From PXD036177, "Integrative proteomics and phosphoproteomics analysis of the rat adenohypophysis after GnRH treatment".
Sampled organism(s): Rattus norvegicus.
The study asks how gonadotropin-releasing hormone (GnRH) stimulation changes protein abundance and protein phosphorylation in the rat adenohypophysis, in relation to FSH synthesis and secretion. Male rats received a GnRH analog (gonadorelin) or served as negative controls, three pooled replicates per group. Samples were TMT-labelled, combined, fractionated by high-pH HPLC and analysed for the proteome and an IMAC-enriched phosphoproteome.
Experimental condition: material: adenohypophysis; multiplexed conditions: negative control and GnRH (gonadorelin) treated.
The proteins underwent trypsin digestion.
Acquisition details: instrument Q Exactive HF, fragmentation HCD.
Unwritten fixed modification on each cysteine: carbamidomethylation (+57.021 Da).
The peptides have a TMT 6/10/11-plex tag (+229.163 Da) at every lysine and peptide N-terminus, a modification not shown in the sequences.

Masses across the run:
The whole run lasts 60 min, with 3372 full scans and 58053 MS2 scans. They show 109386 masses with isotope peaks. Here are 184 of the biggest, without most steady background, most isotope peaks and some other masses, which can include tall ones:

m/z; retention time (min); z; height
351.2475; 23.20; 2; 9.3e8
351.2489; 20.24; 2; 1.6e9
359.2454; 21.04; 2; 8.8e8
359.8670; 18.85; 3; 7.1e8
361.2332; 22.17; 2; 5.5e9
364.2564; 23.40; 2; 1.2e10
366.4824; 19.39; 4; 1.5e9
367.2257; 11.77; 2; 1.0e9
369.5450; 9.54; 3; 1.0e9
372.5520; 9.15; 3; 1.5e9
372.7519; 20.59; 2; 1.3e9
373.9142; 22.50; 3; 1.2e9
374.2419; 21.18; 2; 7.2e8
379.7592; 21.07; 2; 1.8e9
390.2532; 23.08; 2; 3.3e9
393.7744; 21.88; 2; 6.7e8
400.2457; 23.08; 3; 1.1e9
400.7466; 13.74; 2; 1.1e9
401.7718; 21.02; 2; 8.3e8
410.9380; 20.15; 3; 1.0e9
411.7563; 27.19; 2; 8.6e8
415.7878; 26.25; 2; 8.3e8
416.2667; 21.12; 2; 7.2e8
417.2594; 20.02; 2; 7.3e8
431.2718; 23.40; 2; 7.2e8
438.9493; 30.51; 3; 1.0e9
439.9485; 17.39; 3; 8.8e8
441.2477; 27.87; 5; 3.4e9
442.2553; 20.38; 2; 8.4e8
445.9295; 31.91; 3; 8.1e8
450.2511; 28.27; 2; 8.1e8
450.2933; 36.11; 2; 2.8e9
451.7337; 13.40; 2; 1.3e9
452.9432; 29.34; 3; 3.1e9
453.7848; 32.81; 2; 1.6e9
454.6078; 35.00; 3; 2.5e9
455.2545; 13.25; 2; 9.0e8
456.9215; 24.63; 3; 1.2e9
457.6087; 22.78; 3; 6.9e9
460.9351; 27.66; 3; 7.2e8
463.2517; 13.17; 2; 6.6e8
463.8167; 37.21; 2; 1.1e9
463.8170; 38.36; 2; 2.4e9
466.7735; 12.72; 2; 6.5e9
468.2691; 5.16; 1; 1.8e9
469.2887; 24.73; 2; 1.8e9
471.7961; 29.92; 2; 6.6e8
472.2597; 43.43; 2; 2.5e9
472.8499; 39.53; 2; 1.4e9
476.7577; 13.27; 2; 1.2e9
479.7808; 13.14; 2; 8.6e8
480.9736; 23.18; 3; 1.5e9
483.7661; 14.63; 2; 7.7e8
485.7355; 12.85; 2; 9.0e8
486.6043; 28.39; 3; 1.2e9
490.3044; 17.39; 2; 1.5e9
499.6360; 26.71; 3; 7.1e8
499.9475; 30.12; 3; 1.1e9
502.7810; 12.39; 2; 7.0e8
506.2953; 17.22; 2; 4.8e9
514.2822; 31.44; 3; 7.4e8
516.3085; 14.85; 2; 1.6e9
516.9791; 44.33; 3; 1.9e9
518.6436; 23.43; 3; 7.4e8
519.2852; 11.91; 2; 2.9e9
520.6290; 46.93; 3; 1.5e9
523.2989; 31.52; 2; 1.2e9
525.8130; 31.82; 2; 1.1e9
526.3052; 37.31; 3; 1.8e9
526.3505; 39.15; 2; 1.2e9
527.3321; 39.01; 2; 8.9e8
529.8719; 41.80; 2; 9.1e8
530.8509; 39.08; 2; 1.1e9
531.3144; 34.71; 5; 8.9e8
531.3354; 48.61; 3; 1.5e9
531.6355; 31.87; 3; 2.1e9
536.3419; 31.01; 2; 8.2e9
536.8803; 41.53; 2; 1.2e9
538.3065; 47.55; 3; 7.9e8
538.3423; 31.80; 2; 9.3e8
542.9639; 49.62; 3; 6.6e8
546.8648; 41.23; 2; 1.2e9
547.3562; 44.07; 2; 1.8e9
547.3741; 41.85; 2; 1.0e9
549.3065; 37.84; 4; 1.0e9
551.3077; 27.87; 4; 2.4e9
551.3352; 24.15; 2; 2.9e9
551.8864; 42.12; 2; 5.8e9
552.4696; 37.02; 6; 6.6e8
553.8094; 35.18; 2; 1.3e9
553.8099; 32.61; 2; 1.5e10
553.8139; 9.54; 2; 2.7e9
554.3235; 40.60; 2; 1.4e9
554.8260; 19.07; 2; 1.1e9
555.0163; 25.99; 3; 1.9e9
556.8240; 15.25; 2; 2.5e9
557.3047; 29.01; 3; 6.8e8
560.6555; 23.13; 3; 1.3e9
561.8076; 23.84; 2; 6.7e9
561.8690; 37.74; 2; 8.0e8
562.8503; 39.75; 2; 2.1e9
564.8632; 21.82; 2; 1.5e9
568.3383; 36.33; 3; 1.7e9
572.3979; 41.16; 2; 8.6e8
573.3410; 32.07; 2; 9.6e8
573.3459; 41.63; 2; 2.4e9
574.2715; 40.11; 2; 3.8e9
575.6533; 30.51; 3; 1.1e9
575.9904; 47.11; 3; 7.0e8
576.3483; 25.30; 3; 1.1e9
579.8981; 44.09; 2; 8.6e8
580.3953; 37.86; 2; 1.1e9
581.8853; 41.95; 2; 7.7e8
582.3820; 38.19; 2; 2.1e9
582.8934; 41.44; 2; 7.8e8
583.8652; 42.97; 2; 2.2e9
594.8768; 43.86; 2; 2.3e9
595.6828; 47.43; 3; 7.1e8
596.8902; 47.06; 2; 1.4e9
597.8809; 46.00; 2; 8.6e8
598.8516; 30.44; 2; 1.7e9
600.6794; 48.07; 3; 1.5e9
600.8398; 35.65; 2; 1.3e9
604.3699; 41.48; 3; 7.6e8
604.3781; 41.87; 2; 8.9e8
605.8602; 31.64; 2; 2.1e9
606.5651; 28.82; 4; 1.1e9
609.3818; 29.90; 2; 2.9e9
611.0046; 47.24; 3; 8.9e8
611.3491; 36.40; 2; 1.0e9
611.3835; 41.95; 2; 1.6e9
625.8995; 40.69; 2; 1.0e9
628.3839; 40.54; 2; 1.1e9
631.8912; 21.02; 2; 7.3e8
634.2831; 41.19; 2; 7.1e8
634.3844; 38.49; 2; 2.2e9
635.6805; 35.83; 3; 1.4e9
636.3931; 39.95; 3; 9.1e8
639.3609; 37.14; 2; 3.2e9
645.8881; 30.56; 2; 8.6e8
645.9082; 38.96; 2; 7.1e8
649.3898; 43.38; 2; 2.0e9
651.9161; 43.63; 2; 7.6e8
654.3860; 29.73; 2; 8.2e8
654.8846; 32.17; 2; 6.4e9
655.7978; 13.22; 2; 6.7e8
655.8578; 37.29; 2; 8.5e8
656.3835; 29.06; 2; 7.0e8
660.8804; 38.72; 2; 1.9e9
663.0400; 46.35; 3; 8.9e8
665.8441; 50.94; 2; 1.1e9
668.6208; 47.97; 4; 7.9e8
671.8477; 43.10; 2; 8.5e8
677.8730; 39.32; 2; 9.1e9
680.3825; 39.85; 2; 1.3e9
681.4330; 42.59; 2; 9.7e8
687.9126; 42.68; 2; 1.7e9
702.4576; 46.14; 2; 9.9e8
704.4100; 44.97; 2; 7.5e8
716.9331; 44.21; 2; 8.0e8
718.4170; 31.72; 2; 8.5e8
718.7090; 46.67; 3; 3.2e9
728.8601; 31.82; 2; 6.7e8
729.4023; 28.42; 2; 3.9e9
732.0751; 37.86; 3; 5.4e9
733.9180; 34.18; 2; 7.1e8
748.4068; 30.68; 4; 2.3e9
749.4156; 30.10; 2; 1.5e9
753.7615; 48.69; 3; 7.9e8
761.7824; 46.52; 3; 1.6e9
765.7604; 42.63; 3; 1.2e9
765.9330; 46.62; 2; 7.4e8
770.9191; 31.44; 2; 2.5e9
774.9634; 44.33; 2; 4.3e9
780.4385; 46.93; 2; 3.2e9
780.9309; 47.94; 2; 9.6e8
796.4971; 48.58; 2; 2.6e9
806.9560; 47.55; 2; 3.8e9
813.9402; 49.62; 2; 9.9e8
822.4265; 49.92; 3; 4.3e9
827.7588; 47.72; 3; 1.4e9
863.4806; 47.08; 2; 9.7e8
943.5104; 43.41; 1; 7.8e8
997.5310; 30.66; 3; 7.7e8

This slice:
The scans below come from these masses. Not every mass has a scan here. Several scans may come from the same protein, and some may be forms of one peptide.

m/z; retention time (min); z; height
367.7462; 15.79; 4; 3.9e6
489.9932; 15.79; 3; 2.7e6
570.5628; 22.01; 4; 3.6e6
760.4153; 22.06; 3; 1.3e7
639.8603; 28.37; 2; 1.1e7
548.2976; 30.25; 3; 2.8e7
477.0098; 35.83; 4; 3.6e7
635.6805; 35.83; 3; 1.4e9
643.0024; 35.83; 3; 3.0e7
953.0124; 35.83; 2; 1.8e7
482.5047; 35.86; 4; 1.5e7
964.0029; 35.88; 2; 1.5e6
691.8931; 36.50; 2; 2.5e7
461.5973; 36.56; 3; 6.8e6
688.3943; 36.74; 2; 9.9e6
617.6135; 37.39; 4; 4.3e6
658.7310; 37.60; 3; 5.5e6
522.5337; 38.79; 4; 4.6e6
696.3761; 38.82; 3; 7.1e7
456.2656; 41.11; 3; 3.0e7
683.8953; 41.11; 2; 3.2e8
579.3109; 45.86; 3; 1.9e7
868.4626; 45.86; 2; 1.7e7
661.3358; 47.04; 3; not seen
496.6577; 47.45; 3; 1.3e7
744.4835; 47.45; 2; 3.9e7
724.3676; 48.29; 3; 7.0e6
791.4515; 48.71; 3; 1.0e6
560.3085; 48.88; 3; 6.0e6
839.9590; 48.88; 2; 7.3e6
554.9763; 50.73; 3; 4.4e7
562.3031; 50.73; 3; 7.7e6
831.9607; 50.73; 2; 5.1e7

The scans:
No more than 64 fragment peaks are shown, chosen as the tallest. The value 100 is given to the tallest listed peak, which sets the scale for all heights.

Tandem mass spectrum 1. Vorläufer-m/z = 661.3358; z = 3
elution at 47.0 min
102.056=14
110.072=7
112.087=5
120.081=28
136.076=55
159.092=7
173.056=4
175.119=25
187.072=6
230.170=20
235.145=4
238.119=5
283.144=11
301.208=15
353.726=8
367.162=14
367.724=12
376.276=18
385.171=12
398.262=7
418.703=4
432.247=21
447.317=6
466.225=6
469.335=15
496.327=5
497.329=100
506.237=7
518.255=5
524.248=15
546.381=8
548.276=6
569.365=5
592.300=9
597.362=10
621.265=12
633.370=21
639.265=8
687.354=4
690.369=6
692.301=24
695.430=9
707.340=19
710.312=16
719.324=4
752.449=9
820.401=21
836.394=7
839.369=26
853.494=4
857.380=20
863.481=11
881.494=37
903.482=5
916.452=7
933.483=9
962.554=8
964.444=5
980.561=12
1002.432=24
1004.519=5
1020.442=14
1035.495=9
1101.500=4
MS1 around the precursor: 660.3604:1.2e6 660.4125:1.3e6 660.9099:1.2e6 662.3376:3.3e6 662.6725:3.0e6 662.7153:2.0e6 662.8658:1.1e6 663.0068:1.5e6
Identified fragments: nothing assigned
Sequence: unassigned

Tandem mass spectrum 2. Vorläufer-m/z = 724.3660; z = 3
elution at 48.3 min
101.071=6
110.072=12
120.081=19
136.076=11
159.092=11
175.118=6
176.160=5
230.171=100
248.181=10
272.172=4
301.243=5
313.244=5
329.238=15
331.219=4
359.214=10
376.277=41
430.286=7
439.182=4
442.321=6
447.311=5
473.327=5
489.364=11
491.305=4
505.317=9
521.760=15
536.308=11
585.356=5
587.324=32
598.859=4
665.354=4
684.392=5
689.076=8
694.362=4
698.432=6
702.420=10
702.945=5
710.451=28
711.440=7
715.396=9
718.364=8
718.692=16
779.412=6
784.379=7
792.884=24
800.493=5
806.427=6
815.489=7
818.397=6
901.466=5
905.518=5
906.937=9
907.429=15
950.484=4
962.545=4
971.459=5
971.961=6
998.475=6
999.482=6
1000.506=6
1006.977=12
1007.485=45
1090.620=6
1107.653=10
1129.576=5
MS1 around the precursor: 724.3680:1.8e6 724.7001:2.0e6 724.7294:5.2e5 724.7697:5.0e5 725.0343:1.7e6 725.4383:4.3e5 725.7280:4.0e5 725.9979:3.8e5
Identified fragments: y(1) at 376.277, y(2) at 536.308, y(6)++ at 521.760, y(10)++ at 792.884, y(12)++ at 906.937, b(1) at 359.214, b(3) at 587.324, b(5) at 901.466, b(7) at 1129.576, y(10)-NH3++ at 784.379, a(1) at 331.219, p-H2O+++ at 718.364, p-NH3+++ at 718.692, imm Q at 101.071, imm W at 159.092, tag ion at 230.171
Sequence: ELDQWVEQLNECK, carrying a sodium ion in place of a proton (+21.982 Da) at an undetermined site
Reliability: 90%

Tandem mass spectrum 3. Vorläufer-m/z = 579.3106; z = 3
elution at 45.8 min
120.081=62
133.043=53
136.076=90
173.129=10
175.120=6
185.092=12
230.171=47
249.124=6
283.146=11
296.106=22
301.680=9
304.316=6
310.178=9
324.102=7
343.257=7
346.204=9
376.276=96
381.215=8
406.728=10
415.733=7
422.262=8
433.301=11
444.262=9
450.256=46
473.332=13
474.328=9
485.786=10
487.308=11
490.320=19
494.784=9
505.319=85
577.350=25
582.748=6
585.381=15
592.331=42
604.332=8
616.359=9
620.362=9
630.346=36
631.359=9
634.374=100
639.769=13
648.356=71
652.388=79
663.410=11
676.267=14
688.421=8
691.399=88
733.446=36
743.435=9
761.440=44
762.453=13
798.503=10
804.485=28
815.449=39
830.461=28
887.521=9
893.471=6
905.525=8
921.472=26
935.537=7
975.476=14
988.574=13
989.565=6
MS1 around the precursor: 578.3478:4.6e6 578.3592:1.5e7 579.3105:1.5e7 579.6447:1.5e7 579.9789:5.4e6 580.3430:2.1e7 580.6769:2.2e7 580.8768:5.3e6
Identified fragments: y(1) at 376.276, y(2) at 505.319, y(3) at 652.388, y(4) at 815.449, y(5) at 975.476, b(2) at 450.256, b(4) at 648.356, b(5) at 761.440, b(6) at 921.472, y(2)-H2O at 487.308, y(3)-H2O at 634.374, b(4)-H2O at 630.346, b(5)-H2O at 743.435, a(2) at 422.262, a(4) at 620.362, a(5) at 733.446, a(6) at 893.471, int. CY-CO at 296.106, int. CY at 324.102, imm F at 120.081, imm C(cam) at 133.043, imm Y at 136.076, tag ion at 230.171
Sequence: GYPTICYFEK
Reliability: 99%

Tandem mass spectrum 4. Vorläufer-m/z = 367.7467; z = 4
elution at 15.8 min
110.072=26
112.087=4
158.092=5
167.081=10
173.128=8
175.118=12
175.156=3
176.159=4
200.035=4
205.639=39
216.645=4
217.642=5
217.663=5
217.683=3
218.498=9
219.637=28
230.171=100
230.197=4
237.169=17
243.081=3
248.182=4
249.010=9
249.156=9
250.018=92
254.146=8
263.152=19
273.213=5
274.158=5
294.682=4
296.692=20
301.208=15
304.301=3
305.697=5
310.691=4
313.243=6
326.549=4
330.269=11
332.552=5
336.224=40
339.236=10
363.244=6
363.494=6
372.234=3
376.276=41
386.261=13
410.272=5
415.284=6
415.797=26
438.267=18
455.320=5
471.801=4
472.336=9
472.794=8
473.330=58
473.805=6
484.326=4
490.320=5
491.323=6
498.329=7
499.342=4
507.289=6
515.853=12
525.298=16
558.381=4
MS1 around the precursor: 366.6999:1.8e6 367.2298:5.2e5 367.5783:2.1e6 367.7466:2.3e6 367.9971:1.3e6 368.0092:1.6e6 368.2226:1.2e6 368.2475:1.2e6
Identified fragments: y(1) at 376.276, y(2) at 473.330, y(2)++ at 237.169, y(3)++ at 415.797, y(4)++ at 472.336, y(5)++ at 515.853, b(1) at 301.208, b(2) at 438.267, b(2)++ at 219.637, b(3) at 525.298, b(3)++ at 263.152, b(5)++ at 498.329, b(5)+++ at 332.552, y(2)-H2O at 455.320, b(3)-H2O at 507.289, b(3)-H2O++ at 254.146, b(4)-H2O++ at 310.691, a(1) at 273.213, a(2) at 410.272, p-H2O++++ at 363.244, p-NH3++++ at 363.494, int. SLK at 558.381, imm H at 110.072, tag ion at 230.171
Sequence: AHSLKPK
Reliability: 99%

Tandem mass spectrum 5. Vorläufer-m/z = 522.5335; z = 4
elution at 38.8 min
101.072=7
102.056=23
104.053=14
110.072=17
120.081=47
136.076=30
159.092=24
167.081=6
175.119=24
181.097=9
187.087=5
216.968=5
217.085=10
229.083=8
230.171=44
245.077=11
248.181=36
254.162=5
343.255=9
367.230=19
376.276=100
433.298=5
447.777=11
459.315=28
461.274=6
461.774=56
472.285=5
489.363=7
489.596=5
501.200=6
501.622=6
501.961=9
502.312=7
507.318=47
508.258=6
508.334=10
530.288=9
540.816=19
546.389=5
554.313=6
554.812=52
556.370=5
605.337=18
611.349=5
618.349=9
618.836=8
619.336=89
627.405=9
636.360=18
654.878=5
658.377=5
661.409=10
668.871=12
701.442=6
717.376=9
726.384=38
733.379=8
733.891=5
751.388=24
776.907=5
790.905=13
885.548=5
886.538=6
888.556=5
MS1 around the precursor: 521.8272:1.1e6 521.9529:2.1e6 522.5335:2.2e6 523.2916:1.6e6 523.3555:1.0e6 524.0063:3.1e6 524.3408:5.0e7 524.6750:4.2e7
Identified fragments: y(1) at 376.276, y(2) at 507.318, y(2)++ at 254.162, y(3) at 636.360, y(4) at 751.388, b(2) at 508.258, b(4)++ at 461.774, b(5)++ at 554.812, b(6)++ at 619.336, b(7)++ at 668.871, b(8)++ at 726.384, b(9)++ at 790.905, y(3)-H2O at 618.349, y(4)-H2O at 733.379, b(8)-H2O++ at 717.376, int. DE at 245.077, imm E at 102.056, imm M at 104.053, imm Y at 136.076, imm W at 159.092, tag ion at 230.171
Sequence: YDGKWEVDEMK
Reliability: 99%

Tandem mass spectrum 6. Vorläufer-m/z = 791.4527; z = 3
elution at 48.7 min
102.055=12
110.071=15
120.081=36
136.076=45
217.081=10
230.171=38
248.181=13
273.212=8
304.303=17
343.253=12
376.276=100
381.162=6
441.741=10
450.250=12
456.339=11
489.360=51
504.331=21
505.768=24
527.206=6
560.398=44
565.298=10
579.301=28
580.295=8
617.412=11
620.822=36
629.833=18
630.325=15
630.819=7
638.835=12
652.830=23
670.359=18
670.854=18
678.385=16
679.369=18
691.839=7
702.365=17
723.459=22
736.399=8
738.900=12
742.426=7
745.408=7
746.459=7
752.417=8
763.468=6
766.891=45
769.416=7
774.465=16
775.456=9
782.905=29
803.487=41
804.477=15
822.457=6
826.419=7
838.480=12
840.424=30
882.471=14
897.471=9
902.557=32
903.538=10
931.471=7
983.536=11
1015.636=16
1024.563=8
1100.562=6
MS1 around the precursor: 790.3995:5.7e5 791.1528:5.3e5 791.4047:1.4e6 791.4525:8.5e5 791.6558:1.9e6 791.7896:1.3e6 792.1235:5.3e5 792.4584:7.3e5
Identified fragments: y(1) at 376.276, y(2) at 504.331, y(3) at 617.412, y(4) at 746.459, y(5) at 803.487, y(6) at 902.557, y(7) at 1015.636, b(1) at 343.253, b(2) at 456.339, b(4) at 745.408, b(5) at 882.471, b(5)++ at 441.741, b(6)++ at 505.768, b(7)++ at 579.301, b(8)++ at 629.833, b(9)++ at 679.369, b(8)-H2O++ at 620.822, b(9)-H2O++ at 670.359, b(9)-NH3++ at 670.854, imm E at 102.055, imm H at 110.071, imm F at 120.081, tag ion at 230.171
Sequence: LLCEHQFTVIVGELQK
Reliability: 99%

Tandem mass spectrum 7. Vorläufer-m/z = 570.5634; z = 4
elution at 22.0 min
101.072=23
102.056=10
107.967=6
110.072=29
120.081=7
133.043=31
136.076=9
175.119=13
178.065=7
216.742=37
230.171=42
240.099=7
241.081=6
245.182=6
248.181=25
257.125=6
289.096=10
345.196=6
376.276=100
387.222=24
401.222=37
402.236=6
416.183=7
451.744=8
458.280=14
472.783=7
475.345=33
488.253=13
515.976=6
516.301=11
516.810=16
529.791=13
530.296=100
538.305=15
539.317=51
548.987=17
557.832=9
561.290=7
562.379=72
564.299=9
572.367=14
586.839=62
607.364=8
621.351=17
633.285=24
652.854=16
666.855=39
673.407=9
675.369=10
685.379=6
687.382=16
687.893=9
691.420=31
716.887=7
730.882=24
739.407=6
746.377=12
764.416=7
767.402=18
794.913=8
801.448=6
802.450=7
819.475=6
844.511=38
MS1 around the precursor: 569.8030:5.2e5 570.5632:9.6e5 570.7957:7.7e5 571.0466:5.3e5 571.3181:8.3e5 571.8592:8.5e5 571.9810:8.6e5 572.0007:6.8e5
Identified fragments: y(1) at 376.276, y(2) at 475.345, y(3) at 562.379, y(4) at 691.420, y(5) at 819.475, b(1) at 345.196, b(4)++ at 472.783, b(5)++ at 530.296, b(6)++ at 586.839, b(7)++ at 666.855, b(8)++ at 730.882, b(9)++ at 794.913, y(4)-H2O at 673.407, y(5)-NH3 at 802.450, int. QQ at 257.125, int. CQ at 289.096, imm Q at 101.072, imm E at 102.056, imm C(cam) at 133.043, tag ion at 230.171
Sequence: DKNQDLCQQESVK
Reliability: 99%

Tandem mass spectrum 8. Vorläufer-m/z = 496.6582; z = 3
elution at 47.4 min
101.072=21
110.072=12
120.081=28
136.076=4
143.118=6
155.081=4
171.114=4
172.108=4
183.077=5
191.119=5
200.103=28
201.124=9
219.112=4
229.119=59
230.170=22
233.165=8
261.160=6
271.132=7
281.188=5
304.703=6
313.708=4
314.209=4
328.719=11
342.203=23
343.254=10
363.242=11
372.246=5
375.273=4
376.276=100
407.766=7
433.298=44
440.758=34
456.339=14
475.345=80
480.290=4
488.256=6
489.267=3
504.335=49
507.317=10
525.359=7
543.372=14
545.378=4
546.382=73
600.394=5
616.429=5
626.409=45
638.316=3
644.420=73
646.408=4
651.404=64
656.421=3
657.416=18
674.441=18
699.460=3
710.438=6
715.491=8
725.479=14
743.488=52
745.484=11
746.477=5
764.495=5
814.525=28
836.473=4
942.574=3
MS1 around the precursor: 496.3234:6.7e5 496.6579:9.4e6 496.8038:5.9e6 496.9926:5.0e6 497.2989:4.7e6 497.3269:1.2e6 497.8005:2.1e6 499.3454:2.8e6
Identified fragments: y(1) at 376.276, y(2) at 475.345, y(3) at 546.382, y(4) at 674.441, y(5) at 745.484, b(1) at 343.254, b(2) at 456.339, b(3) at 543.372, b(4) at 644.420, b(5) at 743.488, b(6) at 814.525, y(4)-NH3 at 657.416, b(3)-H2O at 525.359, b(4)-H2O at 626.409, b(5)-H2O at 725.479, a(4) at 616.429, a(5) at 715.491, int. VA-CO at 143.118, int. VA at 171.114, int. AQ-CO at 172.108, int. AQ at 200.103, int. LS at 201.124, imm Q at 101.072, tag ion at 230.170
Sequence: LLSTVAQAVK
Reliability: 99%

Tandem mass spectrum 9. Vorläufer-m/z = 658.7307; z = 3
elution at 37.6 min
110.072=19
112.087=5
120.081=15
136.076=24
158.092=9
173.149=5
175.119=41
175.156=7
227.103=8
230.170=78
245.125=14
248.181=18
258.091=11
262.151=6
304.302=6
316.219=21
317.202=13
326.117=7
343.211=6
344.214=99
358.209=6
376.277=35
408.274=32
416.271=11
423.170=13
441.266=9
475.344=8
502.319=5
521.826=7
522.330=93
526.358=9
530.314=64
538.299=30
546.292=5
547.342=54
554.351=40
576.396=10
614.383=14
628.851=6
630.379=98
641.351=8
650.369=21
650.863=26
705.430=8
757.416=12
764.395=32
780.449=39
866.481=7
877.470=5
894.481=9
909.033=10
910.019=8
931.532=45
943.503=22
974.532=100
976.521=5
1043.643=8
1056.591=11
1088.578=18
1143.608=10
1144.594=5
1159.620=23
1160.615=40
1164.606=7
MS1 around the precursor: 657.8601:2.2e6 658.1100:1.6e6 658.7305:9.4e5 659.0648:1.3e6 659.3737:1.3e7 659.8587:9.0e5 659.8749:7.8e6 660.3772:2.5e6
Identified fragments: y(1) at 376.277, y(2) at 475.344, y(3) at 576.396, y(4) at 705.430, y(6) at 931.532, b(3)++ at 408.274, b(5) at 1043.643, b(5)++ at 522.330, y(4)-H2O++ at 344.214, tag ion at 230.170
Sequence: KIDIDPEETVK
Reliability: 99%

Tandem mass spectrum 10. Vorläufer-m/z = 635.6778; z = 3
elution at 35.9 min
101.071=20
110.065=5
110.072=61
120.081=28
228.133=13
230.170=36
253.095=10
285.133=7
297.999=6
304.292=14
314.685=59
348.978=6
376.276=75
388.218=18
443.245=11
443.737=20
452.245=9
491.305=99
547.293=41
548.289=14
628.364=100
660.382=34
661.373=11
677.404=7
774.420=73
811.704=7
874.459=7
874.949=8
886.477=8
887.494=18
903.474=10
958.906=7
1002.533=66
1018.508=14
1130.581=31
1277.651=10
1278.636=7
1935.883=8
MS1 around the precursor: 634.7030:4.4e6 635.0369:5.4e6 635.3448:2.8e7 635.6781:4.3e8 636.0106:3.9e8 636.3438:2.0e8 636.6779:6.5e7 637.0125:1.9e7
Identified fragments: y(1) at 376.276, y(2) at 491.305, y(3) at 628.364, y(3)++ at 314.685, y(4)++ at 388.218, y(5) at 903.474, y(5)++ at 452.245, y(6) at 1018.508, b(3) at 547.293, b(4) at 660.382, b(5) at 774.420, b(6) at 887.494, b(7) at 1002.533, b(8) at 1130.581, b(9) at 1277.651, y(5)-NH3 at 886.477, y(5)-H2O++ at 443.245, y(5)-NH3++ at 443.737, int. LN at 228.133, int. HD at 253.095, int. FH at 285.133, imm Q at 101.071, imm H at 110.072, imm F at 120.081, tag ion at 230.170
Sequence: TSELNLDQFHDK
Reliability: 99%

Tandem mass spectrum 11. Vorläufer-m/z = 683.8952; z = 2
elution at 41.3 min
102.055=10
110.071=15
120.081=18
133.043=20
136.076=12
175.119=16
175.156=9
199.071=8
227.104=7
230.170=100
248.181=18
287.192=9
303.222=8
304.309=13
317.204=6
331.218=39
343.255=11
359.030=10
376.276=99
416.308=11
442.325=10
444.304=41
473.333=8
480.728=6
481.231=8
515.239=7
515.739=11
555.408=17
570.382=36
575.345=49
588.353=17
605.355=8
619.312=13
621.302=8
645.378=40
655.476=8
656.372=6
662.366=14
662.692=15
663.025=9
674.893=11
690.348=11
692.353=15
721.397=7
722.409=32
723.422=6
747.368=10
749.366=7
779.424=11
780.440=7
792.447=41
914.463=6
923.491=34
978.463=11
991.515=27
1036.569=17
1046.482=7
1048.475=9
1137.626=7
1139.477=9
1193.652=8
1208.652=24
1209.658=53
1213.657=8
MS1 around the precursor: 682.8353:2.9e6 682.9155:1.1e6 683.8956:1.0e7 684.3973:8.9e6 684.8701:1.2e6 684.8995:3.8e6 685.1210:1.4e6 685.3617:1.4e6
Identified fragments: y(1) at 376.276, y(3) at 588.353, y(4) at 645.378, y(5) at 792.447, y(6) at 923.491, y(7) at 1036.569, b(1) at 331.218, b(2) at 444.304, b(3) at 575.345, b(4) at 722.409, b(5) at 779.424, b(7) at 991.515, a(1) at 303.222, a(2) at 416.308, p-H2O++ at 674.893, imm F at 120.081, tag ion at 230.170
Sequence: TIMFGPDK
Reliability: 99%

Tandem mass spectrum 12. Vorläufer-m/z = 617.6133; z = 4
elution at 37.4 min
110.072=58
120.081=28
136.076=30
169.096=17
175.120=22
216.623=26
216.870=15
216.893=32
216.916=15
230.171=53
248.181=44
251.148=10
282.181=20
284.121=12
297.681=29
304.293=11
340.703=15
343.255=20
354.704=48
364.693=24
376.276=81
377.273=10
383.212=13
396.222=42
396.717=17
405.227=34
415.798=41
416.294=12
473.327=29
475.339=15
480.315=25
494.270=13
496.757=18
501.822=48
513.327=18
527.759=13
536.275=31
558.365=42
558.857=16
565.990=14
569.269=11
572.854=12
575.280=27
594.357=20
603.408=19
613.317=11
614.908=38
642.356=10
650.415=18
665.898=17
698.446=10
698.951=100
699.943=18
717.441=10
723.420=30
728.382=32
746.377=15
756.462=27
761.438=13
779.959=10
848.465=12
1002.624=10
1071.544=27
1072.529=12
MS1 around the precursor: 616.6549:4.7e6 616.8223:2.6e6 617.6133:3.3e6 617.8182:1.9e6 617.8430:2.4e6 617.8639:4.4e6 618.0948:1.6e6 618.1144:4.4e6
Identified fragments: y(1) at 376.276, y(2) at 473.327, y(3)++ at 415.798, y(5) at 1002.624, y(5)++ at 501.822, y(6)++ at 558.365, y(7)++ at 614.908, y(9)++ at 698.951, y(10)++ at 756.462, b(1) at 343.255, b(2) at 480.315, b(3) at 594.357, b(3)++ at 297.681, b(4)++ at 354.704, b(5)++ at 405.227, b(7) at 1071.544, b(7)++ at 536.275, b(5)-H2O++ at 396.222, b(5)-NH3++ at 396.717, b(7)-NH3++ at 527.759, int. PA at 169.096, int. PAL at 282.181, imm H at 110.072, imm F at 120.081, tag ion at 230.171
Sequence: IHNNTFDPALIGDKPK
Reliability: 99%

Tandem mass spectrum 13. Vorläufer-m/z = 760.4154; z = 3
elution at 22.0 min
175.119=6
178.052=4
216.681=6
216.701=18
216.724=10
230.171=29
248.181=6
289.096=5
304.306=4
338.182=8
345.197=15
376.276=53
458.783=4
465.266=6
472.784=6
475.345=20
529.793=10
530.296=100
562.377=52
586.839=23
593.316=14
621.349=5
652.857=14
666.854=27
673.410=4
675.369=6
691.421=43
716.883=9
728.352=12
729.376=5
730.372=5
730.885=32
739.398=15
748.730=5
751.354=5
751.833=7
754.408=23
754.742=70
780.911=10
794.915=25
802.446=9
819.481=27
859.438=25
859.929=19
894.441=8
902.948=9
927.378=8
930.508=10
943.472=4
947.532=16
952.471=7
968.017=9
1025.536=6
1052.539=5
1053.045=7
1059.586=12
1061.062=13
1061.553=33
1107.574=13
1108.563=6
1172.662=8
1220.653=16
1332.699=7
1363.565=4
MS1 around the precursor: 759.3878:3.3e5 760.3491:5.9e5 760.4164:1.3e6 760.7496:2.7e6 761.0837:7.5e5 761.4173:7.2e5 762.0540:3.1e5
Same neutral mass as scan 7, at another charge and at about the same time. Shared peaks include that scan's b(7)++, b(8)++, b(9)++, y(1), y(2), y(3), y(4) and y(5).
Identified fragments: y(1) at 376.276, y(2) at 475.345, y(3) at 562.377, y(4) at 691.421, y(5) at 819.481, y(6) at 947.532, y(7) at 1107.574, y(8) at 1220.653, y(12)++ at 968.017, b(1) at 345.197, b(4)++ at 472.784, b(5) at 1059.586, b(5)++ at 530.296, b(6) at 1172.662, b(6)++ at 586.839, b(7) at 1332.699, b(7)++ at 666.854, b(8)++ at 730.885, b(9)++ at 794.915, b(10)++ at 859.438, b(11)++ at 902.948, y(4)-H2O at 673.410, y(5)-NH3 at 802.446, y(6)-NH3 at 930.508, y(6)-H2O++ at 465.266, b(11)-NH3++ at 894.441, b(12)-H2O++ at 943.472, p-H2O+++ at 754.408, p-NH3+++ at 754.742, int. CQ at 289.096, tag ion at 230.171
Sequence: DKNQDLCQQESVK
Reliability: 99%

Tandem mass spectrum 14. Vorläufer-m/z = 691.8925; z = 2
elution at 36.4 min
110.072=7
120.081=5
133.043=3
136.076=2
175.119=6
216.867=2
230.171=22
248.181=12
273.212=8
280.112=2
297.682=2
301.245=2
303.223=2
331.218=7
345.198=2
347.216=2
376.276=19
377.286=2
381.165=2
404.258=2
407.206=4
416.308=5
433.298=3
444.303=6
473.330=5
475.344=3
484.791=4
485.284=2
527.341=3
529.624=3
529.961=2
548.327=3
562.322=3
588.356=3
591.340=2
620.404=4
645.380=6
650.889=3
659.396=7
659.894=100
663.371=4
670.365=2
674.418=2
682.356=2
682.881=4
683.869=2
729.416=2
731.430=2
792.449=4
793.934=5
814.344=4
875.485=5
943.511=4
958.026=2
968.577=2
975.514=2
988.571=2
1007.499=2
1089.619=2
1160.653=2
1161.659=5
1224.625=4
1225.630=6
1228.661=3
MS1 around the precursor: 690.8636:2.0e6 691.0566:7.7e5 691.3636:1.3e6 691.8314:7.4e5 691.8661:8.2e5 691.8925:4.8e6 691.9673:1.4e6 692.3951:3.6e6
Relative to scan 11, this peptide measures about 15.99 Da heavier. Recurring here: scan 11's b(1), b(2), y(1), y(3), y(4) and y(5). Shifted by that mass: that scan's b(3) to 591.340, b(7) to 1007.499.
Identified fragments: y(1) at 376.276, y(3) at 588.356, y(4) at 645.380, y(5) at 792.449, b(1) at 331.218, b(2) at 444.303, b(3) at 591.340, b(7) at 1007.499, y(6)-CH4SO at 875.485, y(7)-CH4SO at 988.571, b(3)-CH4SO at 527.341, b(5)-CH4SO at 731.430, b(7)-CH4SO at 943.511, a(1) at 303.223, a(2) at 416.308, p-CH4SO++ at 659.894, p-H2O++ at 682.881, imm F at 120.081, tag ion at 230.171
Sequence: TIM(+15.99)FGPDK
Reliability: 99%

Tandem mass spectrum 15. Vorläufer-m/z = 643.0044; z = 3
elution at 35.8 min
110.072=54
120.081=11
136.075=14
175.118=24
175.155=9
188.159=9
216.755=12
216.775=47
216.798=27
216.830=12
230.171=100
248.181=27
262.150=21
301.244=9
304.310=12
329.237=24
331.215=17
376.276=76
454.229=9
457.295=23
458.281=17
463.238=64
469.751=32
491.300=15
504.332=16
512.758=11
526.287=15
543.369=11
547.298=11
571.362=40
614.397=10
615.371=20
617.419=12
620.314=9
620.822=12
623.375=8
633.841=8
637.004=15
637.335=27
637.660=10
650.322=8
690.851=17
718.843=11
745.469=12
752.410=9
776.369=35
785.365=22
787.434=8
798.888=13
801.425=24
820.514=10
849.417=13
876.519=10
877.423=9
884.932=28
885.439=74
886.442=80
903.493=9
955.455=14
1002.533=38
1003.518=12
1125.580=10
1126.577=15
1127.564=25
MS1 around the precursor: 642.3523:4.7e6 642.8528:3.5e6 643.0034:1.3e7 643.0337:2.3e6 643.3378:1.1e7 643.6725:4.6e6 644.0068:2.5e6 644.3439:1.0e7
Identified fragments: nothing assigned
Sequence: no reliable match

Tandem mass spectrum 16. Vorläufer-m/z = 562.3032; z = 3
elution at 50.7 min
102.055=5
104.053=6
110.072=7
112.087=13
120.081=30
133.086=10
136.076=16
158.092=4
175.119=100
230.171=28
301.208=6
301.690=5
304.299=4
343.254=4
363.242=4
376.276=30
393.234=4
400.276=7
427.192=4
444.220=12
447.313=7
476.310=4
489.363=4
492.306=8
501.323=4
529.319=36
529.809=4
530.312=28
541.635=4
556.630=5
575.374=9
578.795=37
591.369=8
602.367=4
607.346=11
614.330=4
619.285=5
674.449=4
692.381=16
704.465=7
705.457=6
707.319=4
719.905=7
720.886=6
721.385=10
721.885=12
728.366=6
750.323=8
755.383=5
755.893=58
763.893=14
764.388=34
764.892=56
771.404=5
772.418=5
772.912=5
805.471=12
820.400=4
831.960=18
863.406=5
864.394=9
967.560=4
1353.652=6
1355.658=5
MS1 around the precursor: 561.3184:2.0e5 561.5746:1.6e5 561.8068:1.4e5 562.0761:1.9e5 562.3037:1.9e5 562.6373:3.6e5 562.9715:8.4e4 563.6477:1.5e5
Identified fragments: nothing assigned
Sequence: no peptide assigned

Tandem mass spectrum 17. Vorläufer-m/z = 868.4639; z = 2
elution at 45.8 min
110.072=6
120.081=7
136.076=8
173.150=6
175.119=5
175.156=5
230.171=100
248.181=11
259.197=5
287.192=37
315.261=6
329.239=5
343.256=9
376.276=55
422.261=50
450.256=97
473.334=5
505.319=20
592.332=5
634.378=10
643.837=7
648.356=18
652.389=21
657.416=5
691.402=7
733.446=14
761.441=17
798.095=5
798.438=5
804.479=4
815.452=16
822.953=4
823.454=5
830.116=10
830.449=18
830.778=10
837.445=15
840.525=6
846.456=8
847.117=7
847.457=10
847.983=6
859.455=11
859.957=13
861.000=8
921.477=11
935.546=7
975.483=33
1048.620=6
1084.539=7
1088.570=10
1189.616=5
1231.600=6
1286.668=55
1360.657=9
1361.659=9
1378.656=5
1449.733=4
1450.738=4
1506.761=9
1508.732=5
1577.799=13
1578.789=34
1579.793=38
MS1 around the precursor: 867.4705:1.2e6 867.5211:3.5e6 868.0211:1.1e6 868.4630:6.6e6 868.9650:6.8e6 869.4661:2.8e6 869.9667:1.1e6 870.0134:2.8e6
Same neutral mass as scan 3, in a different charge state and at about the same time. The peaks in common include scan 3's b(4), b(5), b(6), y(1), y(2), y(3), y(4) and y(5).
Identified fragments: y(1) at 376.276, y(2) at 505.319, y(3) at 652.389, y(4) at 815.452, y(5) at 975.483, y(6) at 1088.570, y(7) at 1189.616, y(8) at 1286.668, y(8)++ at 643.837, y(9) at 1449.733, b(1) at 287.192, b(2) at 450.256, b(4) at 648.356, b(5) at 761.441, b(6) at 921.477, b(7) at 1084.539, b(8) at 1231.600, b(9) at 1360.657, y(3)-H2O at 634.378, a(1) at 259.197, a(2) at 422.261, a(5) at 733.446, p-H2O++ at 859.455, p-NH3++ at 859.957, imm F at 120.081, imm Y at 136.076, tag ion at 230.171, b(9) M+1 at 1361.659, y(9) M+1 at 1450.738
Sequence: GYPTICYFEK
Reliability: 99%

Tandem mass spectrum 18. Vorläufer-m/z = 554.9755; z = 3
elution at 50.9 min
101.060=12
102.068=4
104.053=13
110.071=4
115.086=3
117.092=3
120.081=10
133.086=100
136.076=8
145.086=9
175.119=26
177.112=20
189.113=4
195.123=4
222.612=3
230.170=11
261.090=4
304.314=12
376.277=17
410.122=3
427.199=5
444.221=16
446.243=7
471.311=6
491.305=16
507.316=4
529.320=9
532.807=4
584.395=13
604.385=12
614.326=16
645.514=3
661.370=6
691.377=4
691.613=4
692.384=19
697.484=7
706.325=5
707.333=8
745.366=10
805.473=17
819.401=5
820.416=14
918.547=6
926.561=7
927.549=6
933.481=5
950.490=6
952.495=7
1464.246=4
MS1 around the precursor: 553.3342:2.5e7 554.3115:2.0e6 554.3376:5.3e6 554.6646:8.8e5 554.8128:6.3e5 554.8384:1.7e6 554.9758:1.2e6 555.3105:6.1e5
Identified fragments: y(1) at 175.119, y(4) at 444.221, y(4)++ at 222.612, y(6) at 614.326, y(7) at 745.366, b(3) at 529.320, b(4) at 692.384, b(5) at 805.473, b(6) at 918.547, y(4)-NH3 at 427.199, imm M at 104.053, imm Y at 136.076, tag ion at 230.170
Sequence: AVEYLLMGIPGDR
Reliability: 99%

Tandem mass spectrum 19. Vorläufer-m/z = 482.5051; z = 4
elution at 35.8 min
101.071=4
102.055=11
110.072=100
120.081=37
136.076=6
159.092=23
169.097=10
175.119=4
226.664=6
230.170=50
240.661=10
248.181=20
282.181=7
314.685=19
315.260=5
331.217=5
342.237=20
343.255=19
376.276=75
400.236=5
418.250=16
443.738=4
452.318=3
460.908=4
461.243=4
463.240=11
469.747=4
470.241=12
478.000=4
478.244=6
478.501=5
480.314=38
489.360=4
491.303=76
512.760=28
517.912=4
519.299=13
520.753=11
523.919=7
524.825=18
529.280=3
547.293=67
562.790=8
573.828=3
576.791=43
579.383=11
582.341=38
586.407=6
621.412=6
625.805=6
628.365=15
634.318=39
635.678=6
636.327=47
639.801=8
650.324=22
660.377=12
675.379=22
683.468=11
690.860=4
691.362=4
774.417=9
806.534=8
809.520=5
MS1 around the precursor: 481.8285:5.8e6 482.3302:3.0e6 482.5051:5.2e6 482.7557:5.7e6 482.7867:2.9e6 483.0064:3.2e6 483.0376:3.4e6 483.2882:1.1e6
Against scan 10, the neutral mass is about 21.98 Da heavier. Shared peaks include scan 10's b(3), b(4), b(5), y(1), y(2), y(3) and y(3)++.
Identified fragments: y(1) at 376.276, y(2) at 491.303, y(3) at 628.365, y(3)++ at 314.685, y(6)++ at 520.753, y(8)++ at 634.318, y(9)++ at 690.860, y(9)+++ at 460.908, b(1) at 331.217, b(2) at 418.250, b(3) at 547.293, b(4) at 660.377, b(5) at 774.417, y(5)-NH3++ at 443.738, y(8)-NH3++ at 625.805, b(2)-H2O at 400.236, b(3)-H2O at 529.280, a(3) at 519.299, p-H2O++++ at 478.000, p-NH3++++ at 478.244, imm Q at 101.071, imm E at 102.055, imm H at 110.072, imm F at 120.081, tag ion at 230.170, y(9)+++ M+1 at 461.243, y(9)++ M+1 at 691.362
Sequence: TSELNLDQFHDK, carrying a sodium ion in place of a proton (+21.982 Da) at an undetermined site
Reliability: 90%

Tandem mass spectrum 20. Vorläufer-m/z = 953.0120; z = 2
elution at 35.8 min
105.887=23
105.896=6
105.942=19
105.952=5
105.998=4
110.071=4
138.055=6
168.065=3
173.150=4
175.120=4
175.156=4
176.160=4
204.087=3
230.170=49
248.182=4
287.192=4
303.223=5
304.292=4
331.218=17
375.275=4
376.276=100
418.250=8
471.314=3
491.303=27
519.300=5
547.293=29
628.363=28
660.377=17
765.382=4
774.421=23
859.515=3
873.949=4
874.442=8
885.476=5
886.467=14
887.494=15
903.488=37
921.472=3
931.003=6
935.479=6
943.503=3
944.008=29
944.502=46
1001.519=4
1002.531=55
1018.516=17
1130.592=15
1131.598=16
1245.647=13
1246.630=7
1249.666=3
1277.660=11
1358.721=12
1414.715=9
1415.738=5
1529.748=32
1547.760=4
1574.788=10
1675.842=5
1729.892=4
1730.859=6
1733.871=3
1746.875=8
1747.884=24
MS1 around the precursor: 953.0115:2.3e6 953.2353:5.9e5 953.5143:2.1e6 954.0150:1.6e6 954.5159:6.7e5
The same neutral mass as scan 10, at another charge and at about the same time. The peaks in common include scan 10's b(7), b(8), b(9), y(1), y(2), y(3), y(5) and y(6).
Identified fragments: y(1) at 376.276, y(2) at 491.303, y(3) at 628.363, y(5) at 903.488, y(6) at 1018.516, y(7) at 1131.598, y(8) at 1245.647, y(9) at 1358.721, y(11) at 1574.788, b(1) at 331.218, b(2) at 418.250, b(3) at 547.293, b(4) at 660.377, b(5) at 774.421, b(7) at 1002.531, b(8) at 1130.592, b(9) at 1277.660, b(10) at 1414.715, b(11) at 1529.748, b(11)++ at 765.382, y(5)-H2O at 885.476, y(5)-NH3 at 886.467, a(1) at 303.223, a(3) at 519.300, a(9) at 1249.666, p-H2O++ at 944.008, p-NH3++ at 944.502, imm H at 110.071, tag ion at 230.170
Sequence: TSELNLDQFHDK
Reliability: 99%

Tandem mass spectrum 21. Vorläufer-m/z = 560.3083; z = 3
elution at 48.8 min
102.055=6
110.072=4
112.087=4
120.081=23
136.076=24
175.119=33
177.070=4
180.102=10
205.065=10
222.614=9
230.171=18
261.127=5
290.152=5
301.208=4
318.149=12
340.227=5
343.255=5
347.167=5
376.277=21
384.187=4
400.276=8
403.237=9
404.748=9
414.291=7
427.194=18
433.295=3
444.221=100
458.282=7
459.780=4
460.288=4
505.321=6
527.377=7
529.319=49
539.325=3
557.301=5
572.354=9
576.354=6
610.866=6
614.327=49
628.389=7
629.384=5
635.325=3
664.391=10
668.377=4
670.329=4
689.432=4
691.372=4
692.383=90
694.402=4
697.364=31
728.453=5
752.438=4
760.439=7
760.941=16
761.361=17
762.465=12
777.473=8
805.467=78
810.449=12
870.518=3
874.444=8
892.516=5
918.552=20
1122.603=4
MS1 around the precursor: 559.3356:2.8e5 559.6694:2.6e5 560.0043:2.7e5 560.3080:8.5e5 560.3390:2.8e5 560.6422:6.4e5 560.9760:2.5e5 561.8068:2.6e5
Relative to scan 18, the neutral mass is about 16.00 Da heavier. Recurring here: that scan's b(3), b(4), b(5), b(6), y(1), y(4), y(4)++ and y(6). Moved by the same mass: that scan's y(7) to 761.361.
Identified fragments: y(1) at 175.119, y(3) at 347.167, y(4) at 444.221, y(4)++ at 222.614, y(5) at 557.301, y(6) at 614.327, y(7) at 761.361, y(8) at 874.444, b(1) at 301.208, b(2) at 400.276, b(3) at 529.319, b(4) at 692.383, b(5) at 805.467, b(6) at 918.552, b(8) at 1122.603, y(4)-NH3 at 427.194, y(7)-CH4SO at 697.364, y(8)-CH4SO at 810.449, a(4) at 664.391, a(5) at 777.473, int. M(+15.99)G-CO at 177.070, int. M(+15.99)G at 205.065, int. LM(+15.99) at 261.127, int. LM(+15.99)G at 318.149, imm E at 102.055, imm R-NH3 at 112.087, imm Y at 136.076, tag ion at 230.171
Sequence: AVEYLLM(+15.99)GIPGDR
Reliability: 99%

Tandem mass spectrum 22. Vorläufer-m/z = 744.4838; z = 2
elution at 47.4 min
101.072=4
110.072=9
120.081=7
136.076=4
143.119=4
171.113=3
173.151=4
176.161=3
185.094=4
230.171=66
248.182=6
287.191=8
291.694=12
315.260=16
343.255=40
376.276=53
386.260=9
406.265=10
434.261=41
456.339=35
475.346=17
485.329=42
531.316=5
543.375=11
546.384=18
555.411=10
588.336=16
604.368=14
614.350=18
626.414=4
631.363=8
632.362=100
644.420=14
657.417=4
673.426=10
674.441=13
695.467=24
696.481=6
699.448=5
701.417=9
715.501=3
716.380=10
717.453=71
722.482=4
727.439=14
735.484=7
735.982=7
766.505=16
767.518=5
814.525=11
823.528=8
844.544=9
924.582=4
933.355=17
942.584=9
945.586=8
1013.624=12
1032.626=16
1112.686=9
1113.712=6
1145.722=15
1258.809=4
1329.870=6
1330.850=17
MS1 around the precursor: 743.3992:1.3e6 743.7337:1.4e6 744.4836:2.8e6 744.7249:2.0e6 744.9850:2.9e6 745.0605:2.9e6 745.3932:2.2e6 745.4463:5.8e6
Same neutral mass as scan 8, at another charge and at about the same time. Shared peaks include scan 8's b(2), b(3), b(4), b(6), y(1), y(2), y(3) and y(4).
Identified fragments: y(1) at 376.276, y(2) at 475.346, y(3) at 546.384, y(4) at 674.441, y(6) at 844.544, y(7) at 945.586, y(8) at 1032.626, y(9) at 1145.722, b(1) at 343.255, b(2) at 456.339, b(3) at 543.375, b(4) at 644.420, b(6) at 814.525, b(7) at 942.584, b(8) at 1013.624, b(9) at 1112.686, y(4)-NH3 at 657.417, b(4)-H2O at 626.414, b(7)-H2O at 924.582, a(1) at 315.260, p-H2O++ at 735.484, imm Q at 101.072, tag ion at 230.171, p-H2O++ M+1 at 735.982
Sequence: LLSTVAQAVK
Reliability: 99%

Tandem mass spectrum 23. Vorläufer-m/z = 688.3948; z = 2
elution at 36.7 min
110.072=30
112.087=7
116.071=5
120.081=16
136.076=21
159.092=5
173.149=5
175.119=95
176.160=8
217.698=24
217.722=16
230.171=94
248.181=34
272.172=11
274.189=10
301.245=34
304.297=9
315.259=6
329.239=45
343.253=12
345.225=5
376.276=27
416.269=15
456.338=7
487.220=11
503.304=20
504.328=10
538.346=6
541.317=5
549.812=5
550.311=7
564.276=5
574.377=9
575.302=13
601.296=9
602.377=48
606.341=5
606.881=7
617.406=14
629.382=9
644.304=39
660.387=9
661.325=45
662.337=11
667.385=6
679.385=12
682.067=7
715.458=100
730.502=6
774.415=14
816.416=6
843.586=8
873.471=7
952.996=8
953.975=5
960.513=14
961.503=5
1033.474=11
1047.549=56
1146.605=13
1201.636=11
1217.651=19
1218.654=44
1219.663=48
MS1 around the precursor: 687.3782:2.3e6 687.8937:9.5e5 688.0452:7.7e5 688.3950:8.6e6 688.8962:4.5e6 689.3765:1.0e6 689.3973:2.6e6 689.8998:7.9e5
Identified fragments: y(1) at 175.119, y(4) at 564.276, y(5) at 661.325, y(6) at 774.415, y(7) at 873.471, y(8) at 960.513, y(9) at 1047.549, b(1) at 329.239, b(2) at 416.269, b(3) at 503.304, b(4) at 602.377, b(5) at 715.458, y(5)-NH3 at 644.304, a(1) at 301.245, a(4) at 574.377, p-H2O++ at 679.385, int. PPYE at 487.220, imm R-NH3 at 112.087, imm Y at 136.076, tag ion at 230.171
Sequence: VSSVLPPYER
Reliability: 99%

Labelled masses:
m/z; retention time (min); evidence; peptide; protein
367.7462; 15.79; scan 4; AHSLKPK; Madd
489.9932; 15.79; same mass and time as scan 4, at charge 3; AHSLKPK; Madd
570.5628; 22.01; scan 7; DKNQDLCQQESVK; Pdia5
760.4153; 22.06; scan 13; DKNQDLCQQESVK; Pdia5
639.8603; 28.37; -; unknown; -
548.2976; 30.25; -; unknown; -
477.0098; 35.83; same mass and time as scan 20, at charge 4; TSELNLDQFHDK; Canx
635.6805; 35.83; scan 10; TSELNLDQFHDK; Canx
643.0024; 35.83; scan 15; unknown; -
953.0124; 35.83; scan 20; TSELNLDQFHDK; Canx
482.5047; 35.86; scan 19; TSELNLDQFHDK + a sodium ion in place of a proton (+21.982 Da) (site open); Canx
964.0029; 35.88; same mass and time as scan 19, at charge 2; TSELNLDQFHDK with a sodium ion in place of a proton (+21.982 Da) (unlocalised); Canx
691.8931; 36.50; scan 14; TIM(+15.99)FGPDK; Canx
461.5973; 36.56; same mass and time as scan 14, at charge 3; TIM(+15.99)FGPDK; Canx
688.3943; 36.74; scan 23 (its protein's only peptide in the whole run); VSSVLPPYER; Tcn2 (rests on one peptide)
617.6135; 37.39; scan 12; IHNNTFDPALIGDKPK; Madd
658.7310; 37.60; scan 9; KIDIDPEETVK; Rad23b
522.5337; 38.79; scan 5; YDGKWEVDEMK; Canx
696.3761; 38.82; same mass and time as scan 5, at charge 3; YDGKWEVDEMK; Canx
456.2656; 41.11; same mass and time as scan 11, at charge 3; TIMFGPDK; Canx
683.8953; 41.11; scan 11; TIMFGPDK; Canx
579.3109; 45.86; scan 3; GYPTICYFEK; Pdia5
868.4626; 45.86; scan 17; GYPTICYFEK; Pdia5
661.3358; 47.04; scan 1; unknown; -
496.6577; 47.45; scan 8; LLSTVAQAVK; Pdia5
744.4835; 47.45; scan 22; LLSTVAQAVK; Pdia5
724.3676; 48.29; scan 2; ELDQWVEQLNECK with a sodium ion in place of a proton (+21.982 Da); the site is not settled; Ppp2cb
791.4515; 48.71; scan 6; LLCEHQFTVIVGELQK; Nup155
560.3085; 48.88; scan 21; AVEYLLM(+15.99)GIPGDR; Rad23b
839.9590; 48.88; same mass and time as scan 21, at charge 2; AVEYLLM(+15.99)GIPGDR; Rad23b
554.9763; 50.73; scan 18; AVEYLLMGIPGDR; Rad23b
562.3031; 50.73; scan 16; unknown; -
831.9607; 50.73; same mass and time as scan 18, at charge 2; AVEYLLMGIPGDR; Rad23b

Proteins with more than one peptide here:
- Scans 3, 7, 8, 13, 17 and 22: 3 peptides of Protein disulfide-isomerase A5 (Pdia5, Q5I0H9). These scans cover residues 64-73, 224-233 and 457-469 of its 517 residues.
- Scans 4 and 12: 2 peptides of MAP kinase-activating death domain protein (Madd, O08873). These scans cover residues 565-580 and 1213-1219 of its 1602 residues.
- Scans 5, 10, 11, 14, 19 and 20: 3 peptides of Calnexin (Canx, P35565). These scans cover residues 101-111, 172-183 and 187-194 of its 591 residues.
- Scans 9, 18 and 21: 2 peptides of UV excision repair protein RAD23 homolog B (Rad23b, Q4KMA2). These scans cover residues 14-24 and 221-233 of its 415 residues.